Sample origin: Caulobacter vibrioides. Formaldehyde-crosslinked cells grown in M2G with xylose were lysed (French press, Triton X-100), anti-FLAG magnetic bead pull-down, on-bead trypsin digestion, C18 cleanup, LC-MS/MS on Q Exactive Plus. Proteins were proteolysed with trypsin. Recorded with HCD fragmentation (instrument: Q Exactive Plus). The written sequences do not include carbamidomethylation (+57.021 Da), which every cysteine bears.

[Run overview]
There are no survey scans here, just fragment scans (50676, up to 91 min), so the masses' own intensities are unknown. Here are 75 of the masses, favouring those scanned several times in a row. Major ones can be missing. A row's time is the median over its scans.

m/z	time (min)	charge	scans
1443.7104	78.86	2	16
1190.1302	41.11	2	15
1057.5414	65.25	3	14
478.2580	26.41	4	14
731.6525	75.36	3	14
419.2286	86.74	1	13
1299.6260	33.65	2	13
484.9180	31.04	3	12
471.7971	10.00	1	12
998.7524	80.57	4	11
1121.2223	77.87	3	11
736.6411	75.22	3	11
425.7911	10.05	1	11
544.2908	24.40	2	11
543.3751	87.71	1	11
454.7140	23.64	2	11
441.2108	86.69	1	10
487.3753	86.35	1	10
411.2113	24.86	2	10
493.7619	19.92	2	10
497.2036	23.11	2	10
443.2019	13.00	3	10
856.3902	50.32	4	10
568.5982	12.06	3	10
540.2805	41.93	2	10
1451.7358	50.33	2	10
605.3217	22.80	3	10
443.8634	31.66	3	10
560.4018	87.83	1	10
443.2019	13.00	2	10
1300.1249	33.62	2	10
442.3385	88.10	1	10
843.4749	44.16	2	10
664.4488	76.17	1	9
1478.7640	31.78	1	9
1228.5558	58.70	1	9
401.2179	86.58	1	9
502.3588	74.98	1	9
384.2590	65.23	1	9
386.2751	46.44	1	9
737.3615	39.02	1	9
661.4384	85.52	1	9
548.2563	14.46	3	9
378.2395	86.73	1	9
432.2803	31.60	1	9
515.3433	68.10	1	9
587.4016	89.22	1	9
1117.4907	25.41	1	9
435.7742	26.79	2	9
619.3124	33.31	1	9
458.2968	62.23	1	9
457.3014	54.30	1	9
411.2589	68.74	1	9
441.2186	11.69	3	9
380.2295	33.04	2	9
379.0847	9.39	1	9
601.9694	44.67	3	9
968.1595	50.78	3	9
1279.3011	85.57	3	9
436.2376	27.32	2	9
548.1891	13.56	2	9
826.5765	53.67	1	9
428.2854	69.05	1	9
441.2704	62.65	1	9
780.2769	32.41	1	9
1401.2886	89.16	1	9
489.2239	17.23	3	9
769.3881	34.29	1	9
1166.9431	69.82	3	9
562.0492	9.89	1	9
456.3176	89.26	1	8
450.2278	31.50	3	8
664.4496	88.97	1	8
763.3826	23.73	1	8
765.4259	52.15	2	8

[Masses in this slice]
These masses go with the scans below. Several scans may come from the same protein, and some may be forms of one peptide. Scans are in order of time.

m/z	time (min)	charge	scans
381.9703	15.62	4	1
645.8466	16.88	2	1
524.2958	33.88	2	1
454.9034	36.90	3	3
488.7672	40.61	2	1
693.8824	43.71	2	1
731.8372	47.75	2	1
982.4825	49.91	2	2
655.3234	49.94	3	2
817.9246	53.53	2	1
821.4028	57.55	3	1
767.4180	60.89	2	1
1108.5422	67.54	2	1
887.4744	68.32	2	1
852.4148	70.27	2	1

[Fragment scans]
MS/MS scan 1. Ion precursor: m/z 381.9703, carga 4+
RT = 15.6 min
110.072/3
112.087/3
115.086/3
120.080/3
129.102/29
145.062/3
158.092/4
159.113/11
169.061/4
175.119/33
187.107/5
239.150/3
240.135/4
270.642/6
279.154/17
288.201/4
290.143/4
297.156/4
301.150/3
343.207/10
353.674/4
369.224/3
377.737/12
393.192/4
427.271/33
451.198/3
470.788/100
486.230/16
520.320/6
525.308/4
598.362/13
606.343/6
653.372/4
Shortlist:
* GQKGDVSVRPNVIR [99%]
Source protein: Prolyl endopeptidase family (CCNA_03801, A0A0H3CCK4)
Matched peaks: 175.119 = y1; 288.201 = y2; 598.362 = y5; 377.737 = y6²⁺; 427.271 = y7²⁺; 470.788 = y8²⁺; 520.320 = y9²⁺; 606.343 = y11²⁺; 486.230 = b5; 369.224 = y6-NH3²⁺; 169.061 = b2-NH3; 297.156 = b3-NH3; 158.092 = a2; 159.113 = internal-VS-CO; 187.107 = internal-VS; 301.150 = internal-KGD; 343.207 = internal-SVR; 112.087 = imm. R-NH3

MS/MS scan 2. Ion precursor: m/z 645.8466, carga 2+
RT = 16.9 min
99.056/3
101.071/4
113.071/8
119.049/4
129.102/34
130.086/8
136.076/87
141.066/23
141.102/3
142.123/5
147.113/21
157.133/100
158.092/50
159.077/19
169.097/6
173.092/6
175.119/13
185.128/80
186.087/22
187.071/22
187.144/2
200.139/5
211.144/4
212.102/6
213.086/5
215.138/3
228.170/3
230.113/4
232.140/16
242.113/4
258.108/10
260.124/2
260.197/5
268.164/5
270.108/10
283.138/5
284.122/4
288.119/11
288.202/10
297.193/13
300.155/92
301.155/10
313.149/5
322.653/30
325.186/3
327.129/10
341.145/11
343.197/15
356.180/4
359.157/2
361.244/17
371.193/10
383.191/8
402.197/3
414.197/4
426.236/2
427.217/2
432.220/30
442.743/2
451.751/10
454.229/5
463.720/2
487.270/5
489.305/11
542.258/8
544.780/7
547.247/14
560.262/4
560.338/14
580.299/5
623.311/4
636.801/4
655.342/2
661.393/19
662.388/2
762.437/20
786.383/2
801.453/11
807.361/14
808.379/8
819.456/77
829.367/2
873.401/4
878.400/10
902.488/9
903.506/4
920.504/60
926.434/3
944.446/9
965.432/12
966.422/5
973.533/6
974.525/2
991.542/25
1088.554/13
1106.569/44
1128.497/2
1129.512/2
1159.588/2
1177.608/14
Shortlist:
* LADATGTTAQTIK [99%]
Source protein: Prolyl endopeptidase family (CCNA_03801, A0A0H3CCK4)
Matched peaks: 147.113 = y1; 260.197 = y2; 361.244 = y3; 489.305 = y4; 560.338 = y5; 661.393 = y6; 762.437 = y7; 819.456 = y8; 920.504 = y9; 991.542 = y10; 1106.569 = y11; 1177.608 = y12; 185.128 = b2; 300.155 = b3; 371.193 = b4; 129.102 = y1-H2O; 130.086 = y1-NH3; 801.453 = y8-H2O; 902.488 = y9-H2O; 451.751 = y9-H2O²⁺; 973.533 = y10-H2O; 487.270 = y10-H2O²⁺; 1088.554 = y11-H2O; 544.780 = y11-H2O²⁺; 1159.588 = y12-H2O; 580.299 = y12-H2O²⁺; 454.229 = b5-H2O; 157.133 = a2; 343.197 = a4; 141.066 = internal-TG-H2O; 159.077 = internal-TG; 173.092 = internal-AT; 187.071 = internal-AD; 187.144 = internal-TI-CO; 212.102 = internal-QT-H2O; 215.138 = internal-TI; 230.113 = internal-QT; 242.113 = internal-TGT-H2O; 258.108 = internal-ADA; 260.124 = internal-TGT; 270.108 = internal-DAT-H2O; 288.119 = internal-DAT; 359.157 = internal-ADAT; 402.197 = internal-TTAQ; 101.071 = imm. Q
Likely also present: NAPAKPNDYSAYPDAEGR, 3+, precursor 645.97. Ions: 175.119 = y1; 186.087 = b2; 232.140 = y2; 283.138 = b3; 432.220 = y4; 547.247 = y5; 807.361 = y7; 878.400 = y8; 965.432 = y9; 1128.497 = y10

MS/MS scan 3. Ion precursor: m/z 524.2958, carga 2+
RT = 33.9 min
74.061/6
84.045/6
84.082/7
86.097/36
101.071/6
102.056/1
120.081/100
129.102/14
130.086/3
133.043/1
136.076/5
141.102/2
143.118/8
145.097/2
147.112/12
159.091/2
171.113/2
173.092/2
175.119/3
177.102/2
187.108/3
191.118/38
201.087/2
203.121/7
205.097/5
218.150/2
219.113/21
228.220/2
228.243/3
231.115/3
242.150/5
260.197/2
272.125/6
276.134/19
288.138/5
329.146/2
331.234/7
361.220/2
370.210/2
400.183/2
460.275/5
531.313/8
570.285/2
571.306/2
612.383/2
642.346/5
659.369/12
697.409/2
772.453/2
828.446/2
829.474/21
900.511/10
Shortlist:
* FAGLQAEALK [99%]
Source protein: Prolyl endopeptidase family (CCNA_03801, A0A0H3CCK4)
Matched peaks: 147.112 = y1; 260.197 = y2; 331.234 = y3; 460.275 = y4; 531.313 = y5; 659.369 = y6; 772.453 = y7; 829.474 = y8; 900.511 = y9; 219.113 = b2; 276.134 = b3; 129.102 = y1-H2O; 130.086 = y1-NH3; 642.346 = y6-NH3; 191.118 = a2; 143.118 = internal-GL-CO; 171.113 = internal-GL; 173.092 = internal-AE-CO; 201.087 = internal-AE; 242.150 = internal-LQ; 272.125 = internal-AEA; 329.146 = internal-QAE; 370.210 = internal-AGLQ; 400.183 = internal-QAEA; 84.045 = imm. E-H2O; 84.082 = imm. K-NH3; 86.097 = imm. L/I; 101.071 = imm. Q; 102.056 = imm. E; 120.081 = imm. F

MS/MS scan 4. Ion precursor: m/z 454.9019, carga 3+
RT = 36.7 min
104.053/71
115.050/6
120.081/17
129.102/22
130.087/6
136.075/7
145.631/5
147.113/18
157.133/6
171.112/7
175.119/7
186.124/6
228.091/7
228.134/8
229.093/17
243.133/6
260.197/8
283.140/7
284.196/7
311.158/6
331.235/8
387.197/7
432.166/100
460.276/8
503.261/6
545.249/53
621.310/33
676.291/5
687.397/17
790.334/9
Shortlist:
* RCDLMNLEAIK [99%]
Source protein: D-xylose 1-dehydrogenase (xylB, B8H1Z0)
Matched peaks: 147.113 = y1; 260.197 = y2; 331.235 = y3; 460.276 = y4; 687.397 = y6; 432.166 = b3; 545.249 = b4; 676.291 = b5; 790.334 = b6; 129.102 = y1-H2O; 130.087 = y1-NH3; 228.134 = internal-NL; 243.133 = internal-LE; 104.053 = imm. M

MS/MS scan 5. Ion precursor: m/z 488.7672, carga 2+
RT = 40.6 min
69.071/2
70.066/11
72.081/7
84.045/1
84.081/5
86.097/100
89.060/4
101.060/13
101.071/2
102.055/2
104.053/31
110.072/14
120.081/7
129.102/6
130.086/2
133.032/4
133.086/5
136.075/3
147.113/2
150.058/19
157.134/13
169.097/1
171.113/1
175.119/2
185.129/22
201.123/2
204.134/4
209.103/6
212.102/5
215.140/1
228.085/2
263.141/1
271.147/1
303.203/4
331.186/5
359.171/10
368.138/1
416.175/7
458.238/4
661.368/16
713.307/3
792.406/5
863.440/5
Shortlist:
* IAMPNFVGK [99%]
Source protein: Prolyl endopeptidase family (CCNA_03801, A0A0H3CCK4)
Matched peaks: 147.113 = y1; 204.134 = y2; 303.203 = y3; 661.368 = y6; 331.186 = y6²⁺; 792.406 = y7; 863.440 = y8; 185.129 = b2; 129.102 = y1-H2O; 130.086 = y1-NH3; 157.134 = a2; 212.102 = internal-PN; 359.171 = internal-PNF; 458.238 = internal-PNFV; 70.066 = imm. P; 72.081 = imm. V; 84.081 = imm. K-NH3; 86.097 = imm. L/I; 104.053 = imm. M; 120.081 = imm. F

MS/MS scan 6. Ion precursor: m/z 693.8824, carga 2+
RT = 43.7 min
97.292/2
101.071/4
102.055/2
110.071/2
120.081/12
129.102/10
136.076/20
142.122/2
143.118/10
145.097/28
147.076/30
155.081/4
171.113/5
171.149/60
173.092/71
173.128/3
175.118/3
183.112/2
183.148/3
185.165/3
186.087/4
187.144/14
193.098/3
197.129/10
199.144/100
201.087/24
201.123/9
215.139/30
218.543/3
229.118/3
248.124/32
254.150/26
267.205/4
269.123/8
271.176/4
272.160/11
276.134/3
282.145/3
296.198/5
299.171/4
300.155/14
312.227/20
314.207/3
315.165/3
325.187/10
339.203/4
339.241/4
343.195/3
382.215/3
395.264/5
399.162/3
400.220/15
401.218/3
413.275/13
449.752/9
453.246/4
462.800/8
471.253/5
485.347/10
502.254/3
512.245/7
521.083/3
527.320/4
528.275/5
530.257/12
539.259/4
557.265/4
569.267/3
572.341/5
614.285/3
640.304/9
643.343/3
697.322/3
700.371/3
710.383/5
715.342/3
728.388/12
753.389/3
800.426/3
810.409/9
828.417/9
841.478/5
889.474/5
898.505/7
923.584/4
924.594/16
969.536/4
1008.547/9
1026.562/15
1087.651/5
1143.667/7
Shortlist:
* VVITGGGSGIGAGLTAG [99%]
Source protein: D-xylose 1-dehydrogenase (xylB, B8H1Z0)
Matched peaks: 147.076 = y2; 248.124 = y3; 199.144 = b2; 312.227 = b3; 413.275 = b4; 527.320 = b6; 728.388 = b9; 841.478 = b10; 898.505 = b11; 969.536 = b12; 1026.562 = b13; 343.195 = y4-H2O; 400.220 = y5-H2O; 471.253 = y6-H2O; 528.275 = y7-H2O; 395.264 = b4-H2O; 710.383 = b9-H2O; 1008.547 = b13-H2O; 171.149 = a2; 186.087 = internal-GAG; 254.150 = internal-ITG-H2O; 272.160 = internal-ITG; 296.198 = internal-VIT-H2O; 299.171 = internal-GIGA; 314.207 = internal-VIT; 315.165 = internal-GSGI

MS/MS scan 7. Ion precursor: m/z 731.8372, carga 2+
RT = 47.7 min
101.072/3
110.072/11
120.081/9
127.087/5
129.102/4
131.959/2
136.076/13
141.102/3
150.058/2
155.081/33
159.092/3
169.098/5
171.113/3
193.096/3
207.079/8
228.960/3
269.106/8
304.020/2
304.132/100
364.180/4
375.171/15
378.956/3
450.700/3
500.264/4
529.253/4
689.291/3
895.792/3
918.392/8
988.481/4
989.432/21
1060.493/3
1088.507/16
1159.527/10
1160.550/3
Shortlist:
* HMLFCTQAVAPGM [99%]
Source protein: D-xylose 1-dehydrogenase (xylB, B8H1Z0)
Matched peaks: 150.058 = y1; 207.079 = y2; 304.132 = y3; 375.171 = y4; 269.106 = b2; 529.253 = b4; 689.291 = b5; 918.392 = b7; 989.432 = b8; 1088.507 = b9; 1159.527 = b10; 364.180 = b3-H2O; 450.700 = b7-H2O²⁺; 127.087 = internal-PG-CO; 141.102 = internal-AP-CO; 155.081 = internal-PG; 169.098 = internal-AP; 171.113 = internal-AV; 101.072 = imm. Q; 110.072 = imm. H; 120.081 = imm. F

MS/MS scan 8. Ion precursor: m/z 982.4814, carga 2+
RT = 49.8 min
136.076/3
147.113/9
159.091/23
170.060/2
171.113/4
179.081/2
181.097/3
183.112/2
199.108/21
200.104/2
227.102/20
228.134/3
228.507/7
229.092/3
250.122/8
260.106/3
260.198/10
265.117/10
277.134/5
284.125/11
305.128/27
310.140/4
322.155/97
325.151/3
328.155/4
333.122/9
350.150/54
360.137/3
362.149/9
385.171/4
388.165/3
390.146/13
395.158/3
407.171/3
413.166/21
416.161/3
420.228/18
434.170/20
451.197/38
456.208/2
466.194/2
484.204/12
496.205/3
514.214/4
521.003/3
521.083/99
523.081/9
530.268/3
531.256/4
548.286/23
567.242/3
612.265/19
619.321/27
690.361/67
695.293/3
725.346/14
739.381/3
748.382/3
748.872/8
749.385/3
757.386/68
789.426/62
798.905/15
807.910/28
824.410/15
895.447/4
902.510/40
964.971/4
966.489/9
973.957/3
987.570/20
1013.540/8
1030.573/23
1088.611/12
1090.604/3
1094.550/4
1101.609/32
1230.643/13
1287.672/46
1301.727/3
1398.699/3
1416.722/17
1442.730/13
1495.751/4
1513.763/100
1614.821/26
Shortlist:
* WYTPEGEAQIVAAQCLK [99%]
Source protein: D-xylose 1-dehydrogenase (xylB, B8H1Z0)
Matched peaks: 147.113 = y1; 260.198 = y2; 420.228 = y3; 548.286 = y4; 619.321 = y5; 690.361 = y6; 789.426 = y7; 902.510 = y8; 1030.573 = y9; 1101.609 = y10; 1230.643 = y11; 1287.672 = y12; 1416.722 = y13; 1513.763 = y14; 757.386 = y14²⁺; 1614.821 = y15; 807.910 = y15²⁺; 350.150 = b2; 451.197 = b3; 531.256 = y4-NH3; 1013.540 = y9-NH3; 1398.699 = y13-H2O; 1495.751 = y14-H2O; 748.382 = y14-H2O²⁺; 748.872 = y14-NH3²⁺; 798.905 = y15-H2O²⁺; 322.155 = a2; 973.957 = prec-NH3²⁺; 171.113 = internal-VA; 181.097 = internal-TP-H2O; 199.108 = internal-TP; 200.104 = internal-AQ; 227.102 = internal-PE; 265.117 = internal-YT; 284.125 = internal-PEG; 360.137 = internal-AQC; 385.171 = internal-TPEG; 413.166 = internal-PEGE; 484.204 = internal-PEGEA; 612.265 = internal-PEGEAQ; 136.076 = imm. Y; 159.091 = imm. W

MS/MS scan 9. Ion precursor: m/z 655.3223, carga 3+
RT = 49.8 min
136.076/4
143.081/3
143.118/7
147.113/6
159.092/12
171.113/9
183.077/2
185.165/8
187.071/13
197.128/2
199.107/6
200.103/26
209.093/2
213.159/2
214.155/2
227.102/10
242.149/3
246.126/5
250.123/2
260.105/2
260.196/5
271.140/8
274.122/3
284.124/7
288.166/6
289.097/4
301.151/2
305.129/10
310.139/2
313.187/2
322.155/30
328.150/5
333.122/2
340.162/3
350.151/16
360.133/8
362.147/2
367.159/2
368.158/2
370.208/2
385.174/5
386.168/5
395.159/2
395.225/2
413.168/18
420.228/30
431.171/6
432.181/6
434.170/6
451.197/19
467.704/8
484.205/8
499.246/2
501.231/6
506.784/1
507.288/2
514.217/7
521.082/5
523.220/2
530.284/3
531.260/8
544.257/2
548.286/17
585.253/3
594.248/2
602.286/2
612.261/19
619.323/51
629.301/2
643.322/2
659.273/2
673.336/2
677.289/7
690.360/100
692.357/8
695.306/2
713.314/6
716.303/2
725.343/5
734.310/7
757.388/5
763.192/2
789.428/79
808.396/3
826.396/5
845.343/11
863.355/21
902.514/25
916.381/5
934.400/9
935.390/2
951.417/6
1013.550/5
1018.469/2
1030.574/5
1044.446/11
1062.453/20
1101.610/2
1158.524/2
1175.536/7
Same neutral mass as scan 8, at another charge and at about the same time. Shared peaks include that scan's y4, y5, y6, y7, y8, y9, y10 and y14²⁺.
Shortlist:
* WYTPEGEAQIVAAQCLK [99%]
Source protein: D-xylose 1-dehydrogenase (xylB, B8H1Z0)
Matched peaks: 147.113 = y1; 260.196 = y2; 420.228 = y3; 548.286 = y4; 619.323 = y5; 690.360 = y6; 789.428 = y7; 902.514 = y8; 1030.574 = y9; 1101.610 = y10; 757.388 = y14²⁺; 350.151 = b2; 451.197 = b3; 677.289 = b5; 734.310 = b6; 863.355 = b7; 934.400 = b8; 1062.453 = b9; 1175.536 = b10; 531.260 = y4-NH3; 673.336 = y6-NH3; 1013.550 = y9-NH3; 716.303 = b6-H2O; 845.343 = b7-H2O; 916.381 = b8-H2O; 1044.446 = b9-H2O; 322.155 = a2; 143.081 = internal-AA; 143.118 = internal-VA-CO; 171.113 = internal-VA; 185.165 = internal-IV-CO; 187.071 = internal-EG; 199.107 = internal-TP; 200.103 = internal-AQ; 209.093 = internal-PE-H2O; 213.159 = internal-IV; 214.155 = internal-QI-CO; 227.102 = internal-PE; 242.149 = internal-QI; 246.126 = internal-CL-CO; 271.140 = internal-AAQ; 274.122 = internal-CL; 284.124 = internal-PEG; 289.097 = internal-QC; 310.139 = internal-TPE-H2O; 313.187 = internal-AQI; 328.150 = internal-TPE; 360.133 = internal-AQC; 370.208 = internal-VAAQ; 385.174 = internal-TPEG; 386.168 = internal-GEAQ; 413.168 = internal-PEGE; 431.171 = internal-AAQC; 484.205 = internal-PEGEA; 612.261 = internal-PEGEAQ; 136.076 = imm. Y; 159.092 = imm. W

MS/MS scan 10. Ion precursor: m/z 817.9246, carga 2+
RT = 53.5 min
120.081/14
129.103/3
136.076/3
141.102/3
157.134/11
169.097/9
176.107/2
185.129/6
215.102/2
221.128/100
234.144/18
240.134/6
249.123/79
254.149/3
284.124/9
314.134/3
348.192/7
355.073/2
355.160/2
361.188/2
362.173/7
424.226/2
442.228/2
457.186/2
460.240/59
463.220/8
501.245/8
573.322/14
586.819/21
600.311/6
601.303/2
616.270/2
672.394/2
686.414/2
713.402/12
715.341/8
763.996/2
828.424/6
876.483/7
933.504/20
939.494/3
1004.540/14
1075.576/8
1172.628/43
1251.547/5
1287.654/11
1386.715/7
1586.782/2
Shortlist:
* TFVDPAAGGFVLPESK [99%]
Source protein: Prolyl endopeptidase family (CCNA_03801, A0A0H3CCK4)
Matched peaks: 234.144 = y2; 460.240 = y4; 573.322 = y5; 672.394 = y6; 876.483 = y8; 933.504 = y9; 1004.540 = y10; 1075.576 = y11; 1172.628 = y12; 586.819 = y12²⁺; 1287.654 = y13; 1386.715 = y14; 249.123 = b2; 348.192 = b3; 463.220 = b4; 129.103 = y1-H2O; 442.228 = y4-H2O; 221.128 = a2; 141.102 = internal-PA-CO; 169.097 = internal-PA; 215.102 = internal-VD; 240.134 = internal-PAA; 284.124 = internal-DPA; 314.134 = internal-PES; 355.160 = internal-DPAA; 361.188 = internal-GGFV; 362.173 = internal-FVD; 501.245 = internal-PAAGGF; 120.081 = imm. F

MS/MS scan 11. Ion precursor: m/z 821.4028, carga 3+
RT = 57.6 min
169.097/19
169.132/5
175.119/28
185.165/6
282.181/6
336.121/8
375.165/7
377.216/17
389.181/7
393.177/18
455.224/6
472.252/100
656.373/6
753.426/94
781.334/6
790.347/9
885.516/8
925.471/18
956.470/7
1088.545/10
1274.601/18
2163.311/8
Shortlist:
* YTQLPAGASWIGEYGDPAIPAER [90%]
Source protein: Prolyl endopeptidase family (CCNA_03801, A0A0H3CCK4)
Matched peaks: 175.119 = y1; 472.252 = y4; 656.373 = y6; 753.426 = y7; 377.216 = y7²⁺; 925.471 = y9; 1088.545 = y10; 1274.601 = y12; 393.177 = b3; 455.224 = y4-NH3; 375.165 = b3-H2O; 169.097 = internal-PA; 282.181 = internal-LPA; 336.121 = internal-YGD

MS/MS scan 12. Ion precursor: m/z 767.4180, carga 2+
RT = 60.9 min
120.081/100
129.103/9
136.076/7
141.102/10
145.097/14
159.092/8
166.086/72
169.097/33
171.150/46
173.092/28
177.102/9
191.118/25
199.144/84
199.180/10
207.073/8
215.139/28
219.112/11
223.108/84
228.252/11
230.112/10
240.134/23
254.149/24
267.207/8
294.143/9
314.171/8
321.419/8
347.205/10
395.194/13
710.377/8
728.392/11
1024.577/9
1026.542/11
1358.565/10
Against scan 6, the neutral mass is about 147.07 Da heavier. Shared peaks include scan 6's b2 and b9. Moved by the same mass: that scan's y2 to 294.143 (y3 here), y3 to 395.194 (y4 here).
Shortlist:
* VVITGGGSGIGAGLTAGF [90%]
Source protein: D-xylose 1-dehydrogenase (xylB, B8H1Z0)
Matched peaks: 166.086 = y1; 223.108 = y2; 294.143 = y3; 395.194 = y4; 199.144 = b2; 728.392 = b9; 710.377 = b9-H2O; 171.150 = a2; 145.097 = internal-TA-CO; 173.092 = internal-TA; 215.139 = internal-IT; 230.112 = internal-TAG; 120.081 = imm. F

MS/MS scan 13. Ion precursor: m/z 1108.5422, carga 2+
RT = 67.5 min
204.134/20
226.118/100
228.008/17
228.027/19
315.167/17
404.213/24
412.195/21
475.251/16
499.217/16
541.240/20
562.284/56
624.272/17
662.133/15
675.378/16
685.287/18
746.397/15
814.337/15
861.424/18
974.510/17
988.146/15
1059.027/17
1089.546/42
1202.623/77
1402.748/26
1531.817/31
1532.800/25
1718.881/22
Shortlist:
* SADPQWETVIDLDALSAAEGK [99%]
Source protein: Prolyl endopeptidase family (CCNA_03801, A0A0H3CCK4)
Matched peaks: 204.134 = y2; 404.213 = y4; 475.251 = y5; 562.284 = y6; 675.378 = y7; 746.397 = y8; 861.424 = y9; 974.510 = y10; 1089.546 = y11; 1202.623 = y12; 1402.748 = y14; 499.217 = b5; 685.287 = b6; 814.337 = b7; 315.167 = y3-H2O; 226.118 = internal-PQ; 412.195 = internal-PQW; 541.240 = internal-PQWE

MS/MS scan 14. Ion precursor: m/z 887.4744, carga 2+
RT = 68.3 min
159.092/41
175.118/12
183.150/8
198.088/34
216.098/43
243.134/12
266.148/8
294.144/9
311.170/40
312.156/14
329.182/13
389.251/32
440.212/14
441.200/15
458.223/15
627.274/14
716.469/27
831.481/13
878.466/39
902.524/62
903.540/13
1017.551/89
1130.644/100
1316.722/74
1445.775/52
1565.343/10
Shortlist:
* QSIEWLDADTLILTR [99%]
Source protein: Prolyl endopeptidase family (CCNA_03801, A0A0H3CCK4)
Matched peaks: 175.118 = y1; 389.251 = y3; 716.469 = y6; 831.481 = y7; 902.524 = y8; 1017.551 = y9; 1130.644 = y10; 1316.722 = y11; 1445.775 = y12; 216.098 = b2; 329.182 = b3; 458.223 = b4; 198.088 = b2-H2O; 311.170 = b3-H2O; 312.156 = b3-NH3; 440.212 = b4-H2O; 441.200 = b4-NH3; 627.274 = b5-NH3; 878.466 = prec-H2O²⁺; 243.134 = internal-IE; 159.092 = imm. W

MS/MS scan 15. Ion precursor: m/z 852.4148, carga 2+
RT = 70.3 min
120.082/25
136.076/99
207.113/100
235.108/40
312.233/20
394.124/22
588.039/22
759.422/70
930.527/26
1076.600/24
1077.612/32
Shortlist:
* AYDDYFAVAEDLIAK [60%]
Source protein: Prolyl endopeptidase family (CCNA_03801, A0A0H3CCK4), if the peptide is right
Matched peaks: 759.422 = y7; 1076.600 = y10; 235.108 = b2; 207.113 = a2; 394.124 = internal-YDD; 120.082 = imm. F; 136.076 = imm. Y

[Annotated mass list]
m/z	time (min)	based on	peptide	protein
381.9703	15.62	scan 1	GQKGDVSVRPNVIR	Prolyl endopeptidase family (A0A0H3CCK4)
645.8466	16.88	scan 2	LADATGTTAQTIK	Prolyl endopeptidase family (A0A0H3CCK4)
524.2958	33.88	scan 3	FAGLQAEALK	Prolyl endopeptidase family (A0A0H3CCK4)
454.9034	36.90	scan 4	RCDLMNLEAIK	xylB
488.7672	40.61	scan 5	IAMPNFVGK	Prolyl endopeptidase family (A0A0H3CCK4)
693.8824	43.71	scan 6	VVITGGGSGIGAGLTAG	xylB
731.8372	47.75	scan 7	HMLFCTQAVAPGM	xylB
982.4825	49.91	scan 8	WYTPEGEAQIVAAQCLK	xylB
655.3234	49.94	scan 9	WYTPEGEAQIVAAQCLK	xylB
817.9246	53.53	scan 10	TFVDPAAGGFVLPESK	Prolyl endopeptidase family (A0A0H3CCK4)
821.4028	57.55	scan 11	YTQLPAGASWIGEYGDPAIPAER	Prolyl endopeptidase family (A0A0H3CCK4)
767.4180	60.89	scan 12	VVITGGGSGIGAGLTAGF	xylB
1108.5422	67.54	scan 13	SADPQWETVIDLDALSAAEGK	Prolyl endopeptidase family (A0A0H3CCK4)
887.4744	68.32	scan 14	QSIEWLDADTLILTR	Prolyl endopeptidase family (A0A0H3CCK4)
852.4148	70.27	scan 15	AYDDYFAVAEDLIAK (uncertain)	Prolyl endopeptidase family (A0A0H3CCK4), if the peptide is right

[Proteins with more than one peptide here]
- Scans 1, 2, 3, 5, 10, 11, 13 and 14: 8 peptides of Prolyl endopeptidase family (CCNA_03801, A0A0H3CCK4). These scans cover residues 106-115, 123-131, 157-177, 217-247, 281-294, 469-481 and 643-665 of its 753 residues. Scan 15 may belong here too.
- Scans 4, 6, 7, 8, 9 and 12: 5 peptides of D-xylose 1-dehydrogenase (xylB, B8H1Z0). These scans cover residues 14-31, 66-76, 118-130 and 197-213 of its 248 residues.